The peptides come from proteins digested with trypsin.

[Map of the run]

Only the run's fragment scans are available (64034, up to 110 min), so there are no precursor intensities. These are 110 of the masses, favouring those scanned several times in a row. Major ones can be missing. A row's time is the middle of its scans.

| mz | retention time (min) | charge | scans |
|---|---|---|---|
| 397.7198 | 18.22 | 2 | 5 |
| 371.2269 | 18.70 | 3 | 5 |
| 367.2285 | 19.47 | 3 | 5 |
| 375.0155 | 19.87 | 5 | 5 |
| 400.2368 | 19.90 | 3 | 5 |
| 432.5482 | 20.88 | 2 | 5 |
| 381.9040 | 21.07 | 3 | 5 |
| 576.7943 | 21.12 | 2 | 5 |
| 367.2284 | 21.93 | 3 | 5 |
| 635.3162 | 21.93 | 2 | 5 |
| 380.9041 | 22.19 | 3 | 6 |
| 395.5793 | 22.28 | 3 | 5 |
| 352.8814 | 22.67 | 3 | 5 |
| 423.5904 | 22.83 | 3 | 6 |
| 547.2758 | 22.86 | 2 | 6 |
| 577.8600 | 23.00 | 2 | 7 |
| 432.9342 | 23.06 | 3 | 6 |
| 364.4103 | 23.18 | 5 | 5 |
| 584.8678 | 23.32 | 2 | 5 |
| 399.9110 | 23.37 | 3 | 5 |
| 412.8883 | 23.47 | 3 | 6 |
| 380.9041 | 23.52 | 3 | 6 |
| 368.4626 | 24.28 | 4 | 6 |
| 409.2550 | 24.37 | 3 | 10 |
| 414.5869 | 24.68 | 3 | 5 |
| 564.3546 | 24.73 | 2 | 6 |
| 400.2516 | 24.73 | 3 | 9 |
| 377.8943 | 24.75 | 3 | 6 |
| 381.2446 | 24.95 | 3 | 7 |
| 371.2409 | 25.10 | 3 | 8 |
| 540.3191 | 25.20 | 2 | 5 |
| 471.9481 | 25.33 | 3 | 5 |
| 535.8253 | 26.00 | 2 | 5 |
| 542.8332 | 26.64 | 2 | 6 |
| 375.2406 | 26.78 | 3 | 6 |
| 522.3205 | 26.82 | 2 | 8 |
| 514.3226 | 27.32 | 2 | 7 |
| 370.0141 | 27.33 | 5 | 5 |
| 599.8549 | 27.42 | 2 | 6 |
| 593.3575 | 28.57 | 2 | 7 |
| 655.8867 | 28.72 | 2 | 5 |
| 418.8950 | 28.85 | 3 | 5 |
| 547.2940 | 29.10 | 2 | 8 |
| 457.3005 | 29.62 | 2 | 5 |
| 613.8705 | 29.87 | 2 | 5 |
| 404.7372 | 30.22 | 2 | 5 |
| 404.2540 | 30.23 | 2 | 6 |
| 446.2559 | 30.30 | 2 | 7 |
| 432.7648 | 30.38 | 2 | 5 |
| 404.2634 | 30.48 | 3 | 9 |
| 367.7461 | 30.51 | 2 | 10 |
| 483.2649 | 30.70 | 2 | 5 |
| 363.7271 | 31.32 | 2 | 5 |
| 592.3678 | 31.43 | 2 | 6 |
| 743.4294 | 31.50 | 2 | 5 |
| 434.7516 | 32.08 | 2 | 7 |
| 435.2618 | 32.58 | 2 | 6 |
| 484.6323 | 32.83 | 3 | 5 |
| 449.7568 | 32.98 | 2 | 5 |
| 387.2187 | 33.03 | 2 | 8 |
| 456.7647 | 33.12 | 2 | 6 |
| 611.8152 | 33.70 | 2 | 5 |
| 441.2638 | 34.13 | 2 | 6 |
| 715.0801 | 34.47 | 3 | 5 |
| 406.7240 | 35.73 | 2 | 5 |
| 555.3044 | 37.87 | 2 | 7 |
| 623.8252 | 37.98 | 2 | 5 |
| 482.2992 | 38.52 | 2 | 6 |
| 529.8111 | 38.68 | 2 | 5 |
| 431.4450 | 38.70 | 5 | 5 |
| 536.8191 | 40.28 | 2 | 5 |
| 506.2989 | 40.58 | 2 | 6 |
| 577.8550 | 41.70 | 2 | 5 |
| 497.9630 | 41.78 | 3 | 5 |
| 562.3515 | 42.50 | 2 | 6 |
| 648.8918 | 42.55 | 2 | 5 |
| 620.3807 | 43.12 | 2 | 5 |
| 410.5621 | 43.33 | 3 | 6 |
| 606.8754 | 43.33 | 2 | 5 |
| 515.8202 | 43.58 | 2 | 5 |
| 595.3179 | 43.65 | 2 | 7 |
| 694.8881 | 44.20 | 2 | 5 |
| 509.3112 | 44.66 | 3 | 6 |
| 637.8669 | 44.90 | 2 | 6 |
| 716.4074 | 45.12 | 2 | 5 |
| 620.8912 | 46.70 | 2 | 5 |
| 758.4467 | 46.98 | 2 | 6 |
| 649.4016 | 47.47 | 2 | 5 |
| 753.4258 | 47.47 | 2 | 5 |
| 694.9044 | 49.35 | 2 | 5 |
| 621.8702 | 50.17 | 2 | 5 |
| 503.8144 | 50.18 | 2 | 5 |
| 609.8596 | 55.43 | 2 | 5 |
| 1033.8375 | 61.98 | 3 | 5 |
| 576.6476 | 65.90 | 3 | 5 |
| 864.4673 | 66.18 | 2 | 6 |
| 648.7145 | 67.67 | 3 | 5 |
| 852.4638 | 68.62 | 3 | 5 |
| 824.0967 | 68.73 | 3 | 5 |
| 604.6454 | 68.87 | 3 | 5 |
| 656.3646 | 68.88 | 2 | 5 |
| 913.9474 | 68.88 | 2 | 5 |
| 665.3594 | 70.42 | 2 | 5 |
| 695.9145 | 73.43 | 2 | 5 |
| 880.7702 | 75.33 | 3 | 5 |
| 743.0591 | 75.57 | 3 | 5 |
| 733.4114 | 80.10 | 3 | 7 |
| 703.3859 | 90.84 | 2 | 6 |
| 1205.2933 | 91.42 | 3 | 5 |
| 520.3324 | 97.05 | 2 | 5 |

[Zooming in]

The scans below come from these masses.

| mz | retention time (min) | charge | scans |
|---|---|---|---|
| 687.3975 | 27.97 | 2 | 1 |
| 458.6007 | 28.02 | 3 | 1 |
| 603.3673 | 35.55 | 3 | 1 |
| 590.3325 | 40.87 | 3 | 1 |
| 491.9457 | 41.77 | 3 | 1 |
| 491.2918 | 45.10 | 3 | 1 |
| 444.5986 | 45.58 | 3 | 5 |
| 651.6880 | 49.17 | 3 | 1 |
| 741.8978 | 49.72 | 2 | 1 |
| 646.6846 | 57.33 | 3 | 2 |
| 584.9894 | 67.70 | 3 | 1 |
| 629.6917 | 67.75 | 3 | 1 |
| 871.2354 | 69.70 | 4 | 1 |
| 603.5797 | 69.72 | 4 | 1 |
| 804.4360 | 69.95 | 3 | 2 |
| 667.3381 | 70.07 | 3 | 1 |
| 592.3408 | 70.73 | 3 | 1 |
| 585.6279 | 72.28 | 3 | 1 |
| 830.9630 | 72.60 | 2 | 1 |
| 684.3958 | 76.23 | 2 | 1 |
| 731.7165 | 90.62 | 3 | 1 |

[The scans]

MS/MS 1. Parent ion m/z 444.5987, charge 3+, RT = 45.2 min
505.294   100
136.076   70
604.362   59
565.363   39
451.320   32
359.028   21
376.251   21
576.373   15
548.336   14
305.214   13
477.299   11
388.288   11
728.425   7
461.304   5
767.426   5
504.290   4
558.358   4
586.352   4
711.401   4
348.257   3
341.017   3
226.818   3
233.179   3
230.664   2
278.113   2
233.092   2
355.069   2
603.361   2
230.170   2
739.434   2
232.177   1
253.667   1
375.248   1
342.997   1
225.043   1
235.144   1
Leading candidate: no peptide assigned

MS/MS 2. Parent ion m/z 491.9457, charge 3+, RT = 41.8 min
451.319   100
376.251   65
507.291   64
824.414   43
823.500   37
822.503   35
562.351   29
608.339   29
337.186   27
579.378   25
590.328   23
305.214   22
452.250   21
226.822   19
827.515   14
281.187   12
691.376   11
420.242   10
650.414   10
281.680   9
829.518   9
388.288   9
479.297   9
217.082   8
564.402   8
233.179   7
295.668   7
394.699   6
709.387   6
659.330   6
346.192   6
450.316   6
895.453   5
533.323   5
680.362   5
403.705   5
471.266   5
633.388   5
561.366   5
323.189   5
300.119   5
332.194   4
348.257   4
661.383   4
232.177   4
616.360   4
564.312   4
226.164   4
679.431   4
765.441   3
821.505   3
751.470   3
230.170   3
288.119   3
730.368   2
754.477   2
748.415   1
Leading candidate: [TMTpro]-AMTTDAQK[TMTpro] 0.99
Annotated peaks: 451.319 -> y1, 376.251 -> b1, 507.291 -> b2, 824.414 -> b5, 562.351 -> y2-NH3, 608.339 -> b3, 579.378 -> y2, 590.328 -> b3-H2O, 305.214 -> intact tag, 691.376 -> b4-H2O, 650.414 -> y3, 281.680 -> y2-NH3²⁺, 479.297 -> a2, 217.082 -> int(TD), 709.387 -> b4, 895.453 -> b6, 633.388 -> y3-NH3, 561.366 -> y2-H2O, 348.257 -> a1, 226.164 -> y1²⁺, 765.441 -> y4, 288.119 -> int(TDA), 748.415 -> y4-NH3

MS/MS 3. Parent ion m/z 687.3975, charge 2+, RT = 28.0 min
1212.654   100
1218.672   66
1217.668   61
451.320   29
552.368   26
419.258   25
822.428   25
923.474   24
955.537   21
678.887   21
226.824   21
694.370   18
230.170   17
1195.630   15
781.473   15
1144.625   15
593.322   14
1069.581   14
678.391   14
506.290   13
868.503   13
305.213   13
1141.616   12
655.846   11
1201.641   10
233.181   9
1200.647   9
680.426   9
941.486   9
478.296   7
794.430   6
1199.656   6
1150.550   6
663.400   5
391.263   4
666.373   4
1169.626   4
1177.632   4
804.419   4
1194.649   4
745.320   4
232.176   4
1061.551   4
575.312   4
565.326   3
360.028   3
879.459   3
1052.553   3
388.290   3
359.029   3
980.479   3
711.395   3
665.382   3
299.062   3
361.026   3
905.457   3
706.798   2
Leading candidate: [TMTpro]-NSSTQTK[TMTpro] 0.99
Annotated peaks: 451.320 -> y1, 552.368 -> y2, 419.258 -> b1, 822.428 -> b5, 923.474 -> b6, 955.537 -> y6, 678.887 -> precursor-NH3²⁺, 694.370 -> b4, 781.473 -> y4, 593.322 -> b3, 678.391 -> precursor-H2O²⁺, 506.290 -> b2, 868.503 -> y5, 305.213 -> intact tag, 680.426 -> y3, 478.296 -> a2, 794.430 -> a5, 663.400 -> y3-NH3, 391.263 -> a1, 666.373 -> a4, 804.419 -> b5-H2O, 575.312 -> b3-H2O, 565.326 -> a3, 905.457 -> b6-H2O

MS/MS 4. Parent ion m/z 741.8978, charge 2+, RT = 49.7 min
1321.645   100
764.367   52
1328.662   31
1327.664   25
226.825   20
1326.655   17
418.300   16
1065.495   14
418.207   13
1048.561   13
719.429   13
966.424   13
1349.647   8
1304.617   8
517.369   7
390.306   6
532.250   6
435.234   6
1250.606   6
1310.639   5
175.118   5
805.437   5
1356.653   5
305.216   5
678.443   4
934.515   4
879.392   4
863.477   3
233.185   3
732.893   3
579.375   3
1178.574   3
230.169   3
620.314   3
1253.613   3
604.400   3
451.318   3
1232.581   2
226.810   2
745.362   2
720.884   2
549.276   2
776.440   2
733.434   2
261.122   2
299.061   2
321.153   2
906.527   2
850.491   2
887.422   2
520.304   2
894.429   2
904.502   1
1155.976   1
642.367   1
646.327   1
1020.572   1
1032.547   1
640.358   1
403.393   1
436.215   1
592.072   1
Leading candidate: [TMTpro]-LVSDGSANPYR 0.99
Annotated peaks: 764.367 -> y7, 418.300 -> b1, 1065.495 -> y10, 418.207 -> y3-NH3, 1048.561 -> b8, 719.429 -> b4, 966.424 -> y9, 517.369 -> b2, 390.306 -> a1, 532.250 -> y4-NH3, 435.234 -> y3, 175.118 -> y1, 305.216 -> intact tag, 934.515 -> b7, 879.392 -> y8, 863.477 -> b6, 732.893 -> precursor-H2O²⁺, 620.314 -> y5, 604.400 -> b3, 549.276 -> y4, 776.440 -> b5, 321.153 -> y2-NH3

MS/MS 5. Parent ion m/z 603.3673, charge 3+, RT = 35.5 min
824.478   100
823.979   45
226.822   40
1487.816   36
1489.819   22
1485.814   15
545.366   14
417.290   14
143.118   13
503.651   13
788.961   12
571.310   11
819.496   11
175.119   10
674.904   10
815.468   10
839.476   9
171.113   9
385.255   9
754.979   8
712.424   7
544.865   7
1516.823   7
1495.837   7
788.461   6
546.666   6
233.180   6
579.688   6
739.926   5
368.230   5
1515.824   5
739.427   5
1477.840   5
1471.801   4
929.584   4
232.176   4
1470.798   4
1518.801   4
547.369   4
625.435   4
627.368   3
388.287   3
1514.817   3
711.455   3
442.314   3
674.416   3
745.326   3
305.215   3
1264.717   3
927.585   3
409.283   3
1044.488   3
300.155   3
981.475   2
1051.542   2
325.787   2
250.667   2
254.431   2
Leading candidate: AVESGDK[TMTpro]K[TMTpro]PLR 0.99
Annotated peaks: 143.118 -> a2, 503.651 -> y8³⁺, 819.496 -> y9²⁺, 175.119 -> y1, 171.113 -> b2, 385.255 -> y3, 754.979 -> y8²⁺, 712.424 -> b8²⁺, 546.666 -> y9³⁺, 579.688 -> y10³⁺, 368.230 -> y3-NH3, 625.435 -> y5²⁺, 711.455 -> y7²⁺, 305.215 -> intact tag, 409.283 -> y4²⁺, 300.155 -> b3

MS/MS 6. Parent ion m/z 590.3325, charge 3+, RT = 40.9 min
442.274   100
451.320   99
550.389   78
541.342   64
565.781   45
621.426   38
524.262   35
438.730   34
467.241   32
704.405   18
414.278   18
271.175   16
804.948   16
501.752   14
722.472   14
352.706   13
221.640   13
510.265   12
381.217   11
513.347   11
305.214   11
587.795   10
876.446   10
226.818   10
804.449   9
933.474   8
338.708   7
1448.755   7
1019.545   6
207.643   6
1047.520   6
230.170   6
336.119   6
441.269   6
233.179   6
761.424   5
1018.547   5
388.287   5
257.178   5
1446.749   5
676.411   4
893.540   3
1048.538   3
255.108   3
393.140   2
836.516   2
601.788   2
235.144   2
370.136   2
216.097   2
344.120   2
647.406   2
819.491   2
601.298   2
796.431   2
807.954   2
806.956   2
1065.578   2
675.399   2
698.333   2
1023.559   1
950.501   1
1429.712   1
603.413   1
Leading candidate: [TMTpro]-HVYGDGNTAVK[TMTpro] 0.99
Annotated peaks: 442.274 -> b1, 451.320 -> y1, 550.389 -> y2, 541.342 -> b2, 565.781 -> b8-H2O²⁺, 621.426 -> y3, 524.262 -> b7²⁺, 438.730 -> b5²⁺, 467.241 -> b6²⁺, 704.405 -> b3, 414.278 -> a1, 271.175 -> b2²⁺, 722.472 -> y4, 352.706 -> b3²⁺, 221.640 -> b1²⁺, 381.217 -> b4²⁺, 513.347 -> a2, 305.214 -> intact tag, 876.446 -> b5, 933.474 -> b6, 1047.520 -> b7, 336.119 -> int(YGD), 761.424 -> b4, 676.411 -> a3, 893.540 -> y6, 393.140 -> int(YGDG), 836.516 -> y5, 601.788 -> b9-NH3²⁺, 216.097 -> int(NT), 344.120 -> int(GDGN), 819.491 -> y5-NH3, 601.298 -> b9-H2O²⁺, 1065.578 -> y8, 603.413 -> y3-H2O

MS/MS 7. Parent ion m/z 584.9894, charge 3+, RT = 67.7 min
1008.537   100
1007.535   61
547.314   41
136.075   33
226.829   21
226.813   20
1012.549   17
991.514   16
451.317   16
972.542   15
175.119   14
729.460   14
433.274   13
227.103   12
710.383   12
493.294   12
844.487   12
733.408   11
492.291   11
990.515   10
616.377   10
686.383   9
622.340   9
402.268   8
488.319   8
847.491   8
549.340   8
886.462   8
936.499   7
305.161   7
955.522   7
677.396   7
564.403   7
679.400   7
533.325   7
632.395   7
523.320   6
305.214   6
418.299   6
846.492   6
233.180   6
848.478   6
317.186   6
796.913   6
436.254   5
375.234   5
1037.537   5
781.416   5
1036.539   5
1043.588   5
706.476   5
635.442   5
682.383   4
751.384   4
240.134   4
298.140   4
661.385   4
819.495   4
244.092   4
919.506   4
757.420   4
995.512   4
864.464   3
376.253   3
Leading candidate: [TMTpro]-QNYAQDLQLSIR 0.99
Annotated peaks: 547.314 -> b2, 136.075 -> Y immonium, 972.542 -> y8, 175.119 -> y1, 729.460 -> y6, 433.274 -> b1, 710.383 -> b3, 844.487 -> y7, 616.377 -> y5, 488.319 -> y4, 955.522 -> y8-NH3, 305.214 -> intact tag, 375.234 -> y3, 781.416 -> b4, 1043.588 -> y9, 682.383 -> a3

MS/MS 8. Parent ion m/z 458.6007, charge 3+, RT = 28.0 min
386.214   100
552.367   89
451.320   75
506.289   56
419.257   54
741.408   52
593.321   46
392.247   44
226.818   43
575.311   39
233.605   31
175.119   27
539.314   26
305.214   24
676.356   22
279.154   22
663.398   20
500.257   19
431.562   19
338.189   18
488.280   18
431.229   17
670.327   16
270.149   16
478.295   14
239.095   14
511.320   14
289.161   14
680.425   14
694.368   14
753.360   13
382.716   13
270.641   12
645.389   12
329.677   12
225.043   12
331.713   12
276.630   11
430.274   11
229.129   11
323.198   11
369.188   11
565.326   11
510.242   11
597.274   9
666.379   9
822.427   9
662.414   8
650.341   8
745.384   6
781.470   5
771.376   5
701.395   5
The same neutral mass as scan 3, in a different charge state and at about the same time. Recurring here: that scan's b2, b3, b4, b5, y1, y2, y3 and y4.
Leading candidate: [TMTpro]-NSSTQTK[TMTpro] 0.99
Annotated peaks: 552.367 -> y2, 451.320 -> y1, 506.289 -> b2, 419.257 -> b1, 593.321 -> b3, 575.311 -> b3-H2O, 305.214 -> intact tag, 676.356 -> b4-H2O, 663.398 -> y3-NH3, 488.280 -> b2-H2O, 478.295 -> a2, 680.425 -> y3, 694.368 -> b4, 331.713 -> y3-H2O²⁺, 565.326 -> a3, 822.427 -> b5, 662.414 -> y3-H2O, 781.470 -> y4

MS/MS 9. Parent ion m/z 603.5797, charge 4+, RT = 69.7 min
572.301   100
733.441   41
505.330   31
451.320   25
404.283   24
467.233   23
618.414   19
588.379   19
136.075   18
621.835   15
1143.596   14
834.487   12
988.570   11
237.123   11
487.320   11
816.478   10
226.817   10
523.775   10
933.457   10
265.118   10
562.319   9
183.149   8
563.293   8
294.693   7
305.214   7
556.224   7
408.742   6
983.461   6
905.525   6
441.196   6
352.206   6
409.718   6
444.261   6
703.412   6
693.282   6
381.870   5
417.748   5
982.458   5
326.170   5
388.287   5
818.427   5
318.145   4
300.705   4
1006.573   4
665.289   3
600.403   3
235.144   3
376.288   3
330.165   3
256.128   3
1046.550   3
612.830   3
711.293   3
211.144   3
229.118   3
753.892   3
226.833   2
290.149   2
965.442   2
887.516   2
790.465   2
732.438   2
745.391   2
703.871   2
Leading candidate: [TMTpro]-VTLDTATYVPIDDDHK[TMTpro] 0.99
Annotated peaks: 572.301 -> y7²⁺, 733.441 -> b4, 505.330 -> b2, 451.320 -> y1, 404.283 -> b1, 467.233 -> y5²⁺, 618.414 -> b3, 588.379 -> y2, 136.075 -> Y immonium, 621.835 -> y8²⁺, 1143.596 -> y7, 834.487 -> b5, 988.570 -> b7-H2O, 237.123 -> int(TY-CO), 487.320 -> b2-H2O, 816.478 -> b5-H2O, 523.775 -> y6²⁺, 933.457 -> y5, 265.118 -> int(TY), 183.149 -> int(PI-CO), 563.293 -> y7-H2O²⁺, 294.693 -> y2²⁺, 305.214 -> intact tag, 556.224 -> int(PIDDD), 905.525 -> b6, 441.196 -> int(PIDD), 352.206 -> y3²⁺, 409.718 -> y4²⁺, 703.412 -> y3, 693.282 -> int(PIDDDH), 381.870 -> y7³⁺, 326.170 -> int(PID), 818.427 -> y4, 1006.573 -> b7, 600.403 -> b3-H2O, 376.288 -> a1, 330.165 -> int(TLD), 1046.550 -> y6, 612.830 -> y8-H2O²⁺, 211.144 -> int(PI), 229.118 -> int(LD), 753.892 -> y10²⁺, 887.516 -> b6-H2O

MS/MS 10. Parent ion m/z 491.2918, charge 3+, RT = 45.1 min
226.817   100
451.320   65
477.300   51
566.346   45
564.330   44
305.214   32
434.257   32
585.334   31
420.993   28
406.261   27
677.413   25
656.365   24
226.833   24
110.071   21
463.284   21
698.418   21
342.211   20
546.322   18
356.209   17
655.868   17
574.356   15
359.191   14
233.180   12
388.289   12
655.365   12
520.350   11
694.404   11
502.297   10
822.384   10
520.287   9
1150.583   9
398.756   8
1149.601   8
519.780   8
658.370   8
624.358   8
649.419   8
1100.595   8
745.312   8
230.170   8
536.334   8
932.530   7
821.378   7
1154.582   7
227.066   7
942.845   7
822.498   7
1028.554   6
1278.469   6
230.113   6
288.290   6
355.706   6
Leading candidate: [TMTpro]-TGTLTQDK[TMTpro] 0.99
Annotated peaks: 451.320 -> y1, 566.346 -> y2, 564.330 -> b3, 305.214 -> intact tag, 406.261 -> b1, 677.413 -> b4, 463.284 -> b2, 546.322 -> b3-H2O, 356.209 -> y7³⁺, 694.404 -> y3, 649.419 -> a4, 536.334 -> a3

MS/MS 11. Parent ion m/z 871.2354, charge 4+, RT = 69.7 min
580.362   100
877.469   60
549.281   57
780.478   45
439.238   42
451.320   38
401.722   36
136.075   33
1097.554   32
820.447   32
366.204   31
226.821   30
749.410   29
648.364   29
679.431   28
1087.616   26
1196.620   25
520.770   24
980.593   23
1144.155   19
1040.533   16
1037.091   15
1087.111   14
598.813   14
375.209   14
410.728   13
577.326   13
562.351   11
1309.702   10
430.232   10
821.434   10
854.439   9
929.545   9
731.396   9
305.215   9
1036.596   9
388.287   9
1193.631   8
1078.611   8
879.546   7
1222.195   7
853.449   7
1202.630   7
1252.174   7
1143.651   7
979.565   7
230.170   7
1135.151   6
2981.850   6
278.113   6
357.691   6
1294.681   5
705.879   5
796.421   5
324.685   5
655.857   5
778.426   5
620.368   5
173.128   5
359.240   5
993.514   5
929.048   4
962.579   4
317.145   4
Leading candidate: [TMTpro]-GTNATAGYGVITNTTDK[TMTpro]EVTVTVEK[TMTpro] 0.99
Annotated peaks: 580.362 -> y2, 877.469 -> b7, 780.478 -> y4, 451.320 -> y1, 136.075 -> Y immonium, 1097.554 -> b9, 820.447 -> b6, 749.410 -> b5, 648.364 -> b4, 679.431 -> y3, 1087.616 -> y14²⁺ isotope, 1196.620 -> b10, 980.593 -> y6, 1040.533 -> b8, 1037.091 -> y13²⁺ isotope, 1087.111 -> y14²⁺, 577.326 -> b3, 562.351 -> y2-H2O, 1309.702 -> b11, 430.232 -> int(ITNT), 929.545 -> y11²⁺ isotope, 731.396 -> b5-H2O, 305.215 -> intact tag, 1036.596 -> y13²⁺, 1193.631 -> b18-NH3²⁺, 879.546 -> y5, 1143.651 -> y15²⁺, 979.565 -> y12²⁺, 1135.151 -> y15-NH3²⁺, 278.113 -> int(GYG), 778.426 -> int(TDK[TMTpro]E), 620.368 -> a4, 929.048 -> y11²⁺, 962.579 -> y6-H2O, 317.145 -> int(TNT)

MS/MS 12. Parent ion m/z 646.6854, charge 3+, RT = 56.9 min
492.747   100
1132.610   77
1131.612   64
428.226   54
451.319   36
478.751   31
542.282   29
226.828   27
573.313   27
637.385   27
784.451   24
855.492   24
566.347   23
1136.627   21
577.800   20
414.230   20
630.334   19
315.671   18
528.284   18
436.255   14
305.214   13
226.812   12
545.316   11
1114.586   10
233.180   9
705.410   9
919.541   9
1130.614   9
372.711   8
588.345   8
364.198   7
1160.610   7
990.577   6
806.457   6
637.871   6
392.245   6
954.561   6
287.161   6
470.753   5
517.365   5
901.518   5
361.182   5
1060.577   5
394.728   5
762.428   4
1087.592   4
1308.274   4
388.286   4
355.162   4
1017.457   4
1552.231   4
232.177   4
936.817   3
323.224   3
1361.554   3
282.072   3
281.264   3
Leading candidate: [TMTpro]-MHGPQEVAFAN[Deamidated]K[TMTpro] 0.99
Annotated peaks: 492.747 -> b6²⁺, 428.226 -> b5²⁺, 451.319 -> y1, 542.282 -> b7²⁺, 573.313 -> b2, 637.385 -> y3, 784.451 -> y4, 855.492 -> y5, 566.347 -> y2, 577.800 -> b8²⁺, 630.334 -> b3, 315.671 -> b3²⁺, 436.255 -> b1, 305.214 -> intact tag, 545.316 -> a2, 364.198 -> b4²⁺, 954.561 -> y6, 287.161 -> b2²⁺, 355.162 -> int(PQE)

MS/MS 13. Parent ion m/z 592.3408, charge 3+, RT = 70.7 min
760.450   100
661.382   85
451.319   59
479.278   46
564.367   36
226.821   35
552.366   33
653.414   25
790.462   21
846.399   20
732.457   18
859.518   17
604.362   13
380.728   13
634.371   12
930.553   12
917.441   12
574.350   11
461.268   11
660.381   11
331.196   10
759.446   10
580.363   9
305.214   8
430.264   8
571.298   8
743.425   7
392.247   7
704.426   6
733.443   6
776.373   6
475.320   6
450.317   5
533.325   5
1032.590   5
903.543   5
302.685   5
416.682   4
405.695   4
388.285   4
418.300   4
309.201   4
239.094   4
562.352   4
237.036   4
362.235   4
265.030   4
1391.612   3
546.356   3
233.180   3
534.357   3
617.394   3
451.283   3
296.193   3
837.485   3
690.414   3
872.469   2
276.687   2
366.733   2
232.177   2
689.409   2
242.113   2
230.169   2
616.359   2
Leading candidate: [TMTpro]-LDTVGLEYEK[TMTpro] 0.99
Annotated peaks: 451.319 -> y1, 790.462 -> b5, 634.371 -> b3, 580.363 -> y2, 305.214 -> intact tag, 743.425 -> y3, 733.443 -> b4, 533.325 -> b2, 1032.590 -> b7, 903.543 -> b6, 418.300 -> b1, 562.352 -> y2-H2O, 872.469 -> y4, 616.359 -> b3-H2O

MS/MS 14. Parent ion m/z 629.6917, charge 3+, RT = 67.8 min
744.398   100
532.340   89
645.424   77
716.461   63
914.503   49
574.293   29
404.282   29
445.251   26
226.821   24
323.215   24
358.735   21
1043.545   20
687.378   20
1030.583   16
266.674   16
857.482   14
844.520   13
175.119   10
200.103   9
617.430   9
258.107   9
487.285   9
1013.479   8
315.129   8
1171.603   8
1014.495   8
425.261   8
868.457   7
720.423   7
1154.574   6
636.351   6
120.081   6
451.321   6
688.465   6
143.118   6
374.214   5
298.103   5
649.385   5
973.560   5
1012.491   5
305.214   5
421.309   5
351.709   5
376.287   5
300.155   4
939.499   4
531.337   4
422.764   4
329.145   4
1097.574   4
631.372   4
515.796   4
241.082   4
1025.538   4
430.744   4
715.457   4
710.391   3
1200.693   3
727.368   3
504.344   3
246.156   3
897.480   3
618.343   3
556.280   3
Leading candidate: [TMTpro]-VQLAQEGLGIEAQAR 0.99
Annotated peaks: 744.398 -> y7, 532.340 -> b2, 645.424 -> b3, 716.461 -> b4, 914.503 -> y9, 574.293 -> y5, 404.282 -> b1, 445.251 -> y4, 1043.545 -> y10, 687.378 -> y6, 1030.583 -> b7, 857.482 -> y8, 844.520 -> b5, 175.119 -> y1, 200.103 -> int(AQ), 617.430 -> a3, 258.107 -> int(QE), 315.129 -> int(QEG), 1171.603 -> y11, 1154.574 -> y11-NH3, 688.465 -> a4, 374.214 -> y3, 973.560 -> b6, 305.214 -> intact tag, 376.287 -> a1, 300.155 -> int(EGL), 329.145 -> int(AQE), 1025.538 -> y10-H2O, 1200.693 -> b9, 727.368 -> y7-NH3, 504.344 -> a2, 246.156 -> y2, 897.480 -> y9-NH3, 556.280 -> y5-H2O
Further peaks fit a co-eluting peptide: [TMTpro]-GLSSAASAASAAVDHIR [z=3] - 425.261 -> y3, 649.385 -> b4, 710.391 -> y6, 720.423 -> b5, 868.457 -> y8, 939.499 -> y9, 1097.574 -> y11

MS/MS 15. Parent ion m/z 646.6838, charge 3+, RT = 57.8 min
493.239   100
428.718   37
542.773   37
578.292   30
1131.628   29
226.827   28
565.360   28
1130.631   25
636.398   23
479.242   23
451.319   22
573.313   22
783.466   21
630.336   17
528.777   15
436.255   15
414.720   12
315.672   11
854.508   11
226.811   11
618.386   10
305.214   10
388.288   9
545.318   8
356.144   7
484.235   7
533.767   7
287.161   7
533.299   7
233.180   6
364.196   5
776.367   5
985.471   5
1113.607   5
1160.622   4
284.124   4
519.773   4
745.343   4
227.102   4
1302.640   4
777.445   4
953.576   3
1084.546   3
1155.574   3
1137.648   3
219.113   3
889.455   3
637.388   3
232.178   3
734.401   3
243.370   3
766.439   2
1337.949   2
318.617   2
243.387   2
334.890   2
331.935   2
Same precursor as scan 12. A modification may sit on another residue here, which would move the fragments between the two sites. The peaks in common include that scan's b1, b2, b2²⁺, b3, b3²⁺, b4²⁺ and y1.
Leading candidate: [TMTpro]-MHGPQ[Deamidated]EVAFANK[TMTpro] 0.99
Annotated peaks: 493.239 -> b6²⁺, 428.718 -> b5²⁺, 542.773 -> b7²⁺, 578.292 -> b8²⁺, 565.360 -> y2, 636.398 -> y3, 451.319 -> y1, 573.313 -> b2, 783.466 -> y4, 630.336 -> b3, 436.255 -> b1, 315.672 -> b3²⁺, 854.508 -> y5, 618.386 -> y3-H2O, 305.214 -> intact tag, 545.318 -> a2, 356.144 -> int(PQ[Deamidated]E), 484.235 -> b6-H2O²⁺, 533.767 -> b7-H2O²⁺, 287.161 -> b2²⁺, 533.299 -> y7-NH3²⁺, 364.196 -> b4²⁺, 985.471 -> b6, 284.124 -> int(GPQ[Deamidated]), 227.102 -> int(PQ[Deamidated]), 1302.640 -> b9, 953.576 -> y6, 1084.546 -> b7, 1155.574 -> b8, 219.113 -> int(AF), 766.439 -> y4-NH3

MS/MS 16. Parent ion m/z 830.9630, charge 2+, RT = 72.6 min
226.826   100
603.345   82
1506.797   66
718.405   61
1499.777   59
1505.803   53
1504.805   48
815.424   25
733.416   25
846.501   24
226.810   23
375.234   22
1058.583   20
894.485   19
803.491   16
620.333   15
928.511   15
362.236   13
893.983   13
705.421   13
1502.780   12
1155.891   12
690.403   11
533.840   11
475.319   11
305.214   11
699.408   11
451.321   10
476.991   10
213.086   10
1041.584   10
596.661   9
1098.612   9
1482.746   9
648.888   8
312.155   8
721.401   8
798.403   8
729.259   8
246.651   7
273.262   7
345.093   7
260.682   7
Leading candidate: [TMTpro]-GSNGILPDVESLR 0.99
Annotated peaks: 603.345 -> y5, 815.424 -> y7, 733.416 -> b5, 846.501 -> b6, 375.234 -> y3, 1058.583 -> b8, 620.333 -> b4, 928.511 -> y8, 362.236 -> b1, 705.421 -> a5, 305.214 -> intact tag, 1041.584 -> y9, 1098.612 -> y10, 312.155 -> int(PDV), 798.403 -> y7-NH3

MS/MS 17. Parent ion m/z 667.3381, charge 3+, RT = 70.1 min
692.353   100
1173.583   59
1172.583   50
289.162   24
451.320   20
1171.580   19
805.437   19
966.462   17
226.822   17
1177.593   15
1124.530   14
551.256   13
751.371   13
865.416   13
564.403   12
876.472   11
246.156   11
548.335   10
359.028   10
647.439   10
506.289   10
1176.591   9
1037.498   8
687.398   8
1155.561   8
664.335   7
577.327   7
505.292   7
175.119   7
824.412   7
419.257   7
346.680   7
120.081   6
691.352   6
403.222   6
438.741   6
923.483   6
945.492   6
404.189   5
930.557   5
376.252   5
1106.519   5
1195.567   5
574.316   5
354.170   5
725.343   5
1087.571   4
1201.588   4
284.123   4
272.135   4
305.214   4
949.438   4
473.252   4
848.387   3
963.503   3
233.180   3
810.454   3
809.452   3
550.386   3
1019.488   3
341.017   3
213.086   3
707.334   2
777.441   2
Leading candidate: [TMTpro]-NSADLASATNSLFDNR 0.99
Annotated peaks: 692.353 -> b4, 289.162 -> y2, 805.437 -> b5, 966.462 -> y8, 1124.530 -> y10, 551.256 -> y4, 751.371 -> y6, 865.416 -> y7, 876.472 -> b6, 506.289 -> b2, 1037.498 -> y9, 664.335 -> y5, 577.327 -> b3, 175.119 -> y1, 419.257 -> b1, 120.081 -> F immonium, 945.492 -> b7-H2O, 404.189 -> y3, 1106.519 -> y10-H2O, 1195.567 -> y11, 272.135 -> y2-NH3, 305.214 -> intact tag, 949.438 -> y8-NH3, 848.387 -> y7-NH3, 963.503 -> b7, 1019.488 -> y9-H2O, 777.441 -> a5

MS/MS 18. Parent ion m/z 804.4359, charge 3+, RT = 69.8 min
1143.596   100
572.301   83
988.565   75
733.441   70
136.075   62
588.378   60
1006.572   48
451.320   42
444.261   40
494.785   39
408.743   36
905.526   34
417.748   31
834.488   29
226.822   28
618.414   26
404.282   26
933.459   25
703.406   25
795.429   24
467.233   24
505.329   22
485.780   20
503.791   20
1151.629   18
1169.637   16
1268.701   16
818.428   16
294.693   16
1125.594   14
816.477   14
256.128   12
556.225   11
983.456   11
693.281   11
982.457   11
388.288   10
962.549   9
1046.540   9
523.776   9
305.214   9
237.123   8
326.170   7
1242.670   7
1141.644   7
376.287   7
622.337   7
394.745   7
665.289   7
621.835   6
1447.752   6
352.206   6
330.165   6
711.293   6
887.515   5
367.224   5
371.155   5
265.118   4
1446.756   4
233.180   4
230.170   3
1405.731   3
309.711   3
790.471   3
The same neutral mass as scan 9, in a different charge state and at about the same time. The peaks in common include that scan's y4, y5, y5²⁺, y6, y6²⁺, y7, y7²⁺ and y8²⁺.
Leading candidate: [TMTpro]-VTLDTATYVPIDDDHK[TMTpro] 0.99
Annotated peaks: 1143.596 -> y7, 572.301 -> y7²⁺, 988.565 -> b7-H2O, 733.441 -> b4, 136.075 -> Y immonium, 588.378 -> y2, 1006.572 -> b7, 451.320 -> y1, 905.526 -> b6, 834.488 -> b5, 618.414 -> b3, 404.282 -> b1, 933.459 -> y5, 703.406 -> y3, 467.233 -> y5²⁺, 505.329 -> b2, 1151.629 -> b8-H2O, 1169.637 -> b8, 1268.701 -> b9, 818.428 -> y4, 294.693 -> y2²⁺, 1125.594 -> y7-H2O, 816.477 -> b5-H2O, 556.225 -> int(PIDDD), 693.281 -> int(PIDDDH), 1046.540 -> y6, 523.776 -> y6²⁺, 305.214 -> intact tag, 237.123 -> int(TY-CO), 326.170 -> int(PID), 1242.670 -> y8, 1141.644 -> a8, 376.287 -> a1, 622.337 -> y8²⁺ isotope, 621.835 -> y8²⁺, 352.206 -> y3²⁺, 330.165 -> int(TLD), 887.515 -> b6-H2O, 265.118 -> int(TY), 1405.731 -> y9

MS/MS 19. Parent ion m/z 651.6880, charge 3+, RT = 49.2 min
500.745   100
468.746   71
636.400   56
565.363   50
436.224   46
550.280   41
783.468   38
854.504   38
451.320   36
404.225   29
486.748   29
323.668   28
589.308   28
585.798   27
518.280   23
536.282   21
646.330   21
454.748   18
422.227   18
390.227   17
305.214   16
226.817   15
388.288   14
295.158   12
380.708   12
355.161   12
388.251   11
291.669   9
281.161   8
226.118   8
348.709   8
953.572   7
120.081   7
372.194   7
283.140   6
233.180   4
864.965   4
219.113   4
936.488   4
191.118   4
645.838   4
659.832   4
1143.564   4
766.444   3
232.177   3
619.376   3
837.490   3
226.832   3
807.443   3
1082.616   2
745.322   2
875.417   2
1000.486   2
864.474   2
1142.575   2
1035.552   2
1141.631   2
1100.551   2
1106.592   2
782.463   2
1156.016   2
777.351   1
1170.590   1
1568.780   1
Relative to scan 15, the neutral mass is about 15.01 Da heavier. Recurring here: scan 15's y1, y2, y3, y4, y5 and y6. Shifted by that mass, divided by the ion's charge: scan 15's b5²⁺ to 436.224, b6 to 1000.486, b6²⁺ to 500.745, b7²⁺ to 550.280, b8 to 1170.590.
Leading candidate: [TMTpro]-M[Oxidation]HGPQEVAFANK[TMTpro] 0.99
Annotated peaks: 500.745 -> b6²⁺, 636.400 -> y3, 565.363 -> y2, 436.224 -> b5²⁺, 550.280 -> b7²⁺, 783.468 -> y4, 854.504 -> y5, 451.320 -> y1, 323.668 -> b3²⁺, 589.308 -> b2, 585.798 -> b8²⁺, 646.330 -> b3, 305.214 -> intact tag, 295.158 -> b2²⁺, 355.161 -> int(PQE), 226.118 -> int(PQ), 953.572 -> y6, 120.081 -> F immonium, 372.194 -> b4²⁺, 283.140 -> int(GPQ), 219.113 -> int(AF), 936.488 -> b6-CH4SO, 191.118 -> int(AF-CO), 766.444 -> y4-NH3, 619.376 -> y3-NH3, 807.443 -> b5-CH4SO, 1082.616 -> y7, 1000.486 -> b6, 1035.552 -> b7-CH4SO, 1106.592 -> b8-CH4SO, 1170.590 -> b8

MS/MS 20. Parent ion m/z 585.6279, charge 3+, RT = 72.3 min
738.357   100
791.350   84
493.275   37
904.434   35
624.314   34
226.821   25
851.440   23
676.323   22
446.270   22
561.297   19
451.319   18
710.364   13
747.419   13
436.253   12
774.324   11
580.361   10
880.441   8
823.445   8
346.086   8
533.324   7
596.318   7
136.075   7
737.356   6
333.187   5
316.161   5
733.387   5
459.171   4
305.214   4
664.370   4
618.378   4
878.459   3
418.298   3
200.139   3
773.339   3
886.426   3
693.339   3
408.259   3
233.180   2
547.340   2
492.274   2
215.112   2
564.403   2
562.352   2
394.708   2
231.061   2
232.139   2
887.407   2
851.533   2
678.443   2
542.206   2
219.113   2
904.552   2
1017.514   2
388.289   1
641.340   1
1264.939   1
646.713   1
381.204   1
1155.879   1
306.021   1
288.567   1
Leading candidate: [TMTpro]-MGMNIIN[Deamidated]DDITGR 0.99
Annotated peaks: 738.357 -> b4, 791.350 -> y7, 493.275 -> b2, 904.434 -> y8, 624.314 -> b3, 851.440 -> b5, 676.323 -> y6, 446.270 -> y4, 561.297 -> y5, 710.364 -> a4, 436.253 -> b1, 774.324 -> y7-NH3, 823.445 -> a5, 346.086 -> int(N[Deamidated]DD), 596.318 -> a3, 333.187 -> y3, 316.161 -> y3-NH3, 459.171 -> int(IN[Deamidated]DD), 305.214 -> intact tag, 773.339 -> y7-H2O, 886.426 -> y8-H2O, 408.259 -> a1, 215.112 -> y2-NH3, 231.061 -> int(N[Deamidated]D), 232.139 -> y2, 887.407 -> y8-NH3, 1017.514 -> y9

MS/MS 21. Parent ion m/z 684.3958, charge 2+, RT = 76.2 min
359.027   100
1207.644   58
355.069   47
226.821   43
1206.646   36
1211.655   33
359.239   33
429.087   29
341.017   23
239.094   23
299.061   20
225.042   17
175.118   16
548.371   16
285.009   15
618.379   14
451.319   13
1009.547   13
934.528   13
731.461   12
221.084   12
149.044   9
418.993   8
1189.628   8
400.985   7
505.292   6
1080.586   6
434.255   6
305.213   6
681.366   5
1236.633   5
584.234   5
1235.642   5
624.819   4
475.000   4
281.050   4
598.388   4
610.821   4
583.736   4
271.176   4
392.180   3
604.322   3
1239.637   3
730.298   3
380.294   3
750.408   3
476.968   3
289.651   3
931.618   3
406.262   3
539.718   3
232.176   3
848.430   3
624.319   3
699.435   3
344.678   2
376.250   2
Leading candidate: [TMTpro]-EAILYDALR 0.99
Annotated peaks: 359.239 -> y3, 175.118 -> y1, 618.379 -> b3, 1009.547 -> b6, 934.528 -> y8, 731.461 -> b4, 505.292 -> b2, 1080.586 -> b7, 434.255 -> b1, 305.213 -> intact tag, 271.176 -> y2-NH3, 750.408 -> y6, 406.262 -> a1

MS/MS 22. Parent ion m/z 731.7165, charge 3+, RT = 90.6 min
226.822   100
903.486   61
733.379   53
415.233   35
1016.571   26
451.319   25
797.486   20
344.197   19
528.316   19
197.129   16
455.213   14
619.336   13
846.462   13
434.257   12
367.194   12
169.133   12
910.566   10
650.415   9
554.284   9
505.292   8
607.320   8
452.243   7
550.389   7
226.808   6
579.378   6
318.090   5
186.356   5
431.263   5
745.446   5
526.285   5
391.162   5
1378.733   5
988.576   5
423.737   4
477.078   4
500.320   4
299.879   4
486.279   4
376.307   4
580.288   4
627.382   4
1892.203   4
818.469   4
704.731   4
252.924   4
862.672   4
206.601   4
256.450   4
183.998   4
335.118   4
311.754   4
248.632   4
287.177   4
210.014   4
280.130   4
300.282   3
Leading candidate: [TMTpro]-EANNLGIPVFAIVDTNSD 0.90
Annotated peaks: 903.486 -> b6, 733.379 -> b4, 415.233 -> int(PVFA), 1016.571 -> b7, 344.197 -> int(PVF), 528.316 -> int(PVFAI), 619.336 -> b3, 846.462 -> b5, 434.257 -> b1, 505.292 -> b2, 318.090 -> y3-NH3, 431.263 -> int(VFAI), 988.576 -> a7, 627.382 -> int(PVFAIV), 818.469 -> a5, 335.118 -> y3

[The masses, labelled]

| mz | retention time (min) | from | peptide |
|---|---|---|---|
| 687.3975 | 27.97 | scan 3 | [TMTpro]-NSSTQTK[TMTpro] |
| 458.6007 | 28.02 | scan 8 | [TMTpro]-NSSTQTK[TMTpro] |
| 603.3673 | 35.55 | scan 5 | AVESGDK[TMTpro]K[TMTpro]PLR |
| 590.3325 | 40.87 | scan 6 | [TMTpro]-HVYGDGNTAVK[TMTpro] |
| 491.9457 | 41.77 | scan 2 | [TMTpro]-AMTTDAQK[TMTpro] |
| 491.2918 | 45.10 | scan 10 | [TMTpro]-TGTLTQDK[TMTpro] |
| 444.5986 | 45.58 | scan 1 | unlabelled |
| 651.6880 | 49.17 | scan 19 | [TMTpro]-M[Oxidation]HGPQEVAFANK[TMTpro] |
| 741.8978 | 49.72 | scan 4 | [TMTpro]-LVSDGSANPYR |
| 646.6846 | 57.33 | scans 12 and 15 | [TMTpro]-MHGPQEVAFAN[Deamidated]K[TMTpro] |
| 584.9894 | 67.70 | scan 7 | [TMTpro]-QNYAQDLQLSIR |
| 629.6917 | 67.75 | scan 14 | [TMTpro]-VQLAQEGLGIEAQAR |
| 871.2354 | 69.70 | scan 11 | [TMTpro]-GTNATAGYGVITNTTDK[TMTpro]EVTVTVEK[TMTpro] |
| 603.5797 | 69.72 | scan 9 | [TMTpro]-VTLDTATYVPIDDDHK[TMTpro] |
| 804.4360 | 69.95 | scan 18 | [TMTpro]-VTLDTATYVPIDDDHK[TMTpro] |
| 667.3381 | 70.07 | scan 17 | [TMTpro]-NSADLASATNSLFDNR |
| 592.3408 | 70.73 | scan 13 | [TMTpro]-LDTVGLEYEK[TMTpro] |
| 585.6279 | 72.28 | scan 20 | [TMTpro]-MGMNIIN[Deamidated]DDITGR |
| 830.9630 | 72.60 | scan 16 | [TMTpro]-GSNGILPDVESLR |
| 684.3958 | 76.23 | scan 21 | [TMTpro]-EAILYDALR |
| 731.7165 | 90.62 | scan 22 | [TMTpro]-EANNLGIPVFAIVDTNSD |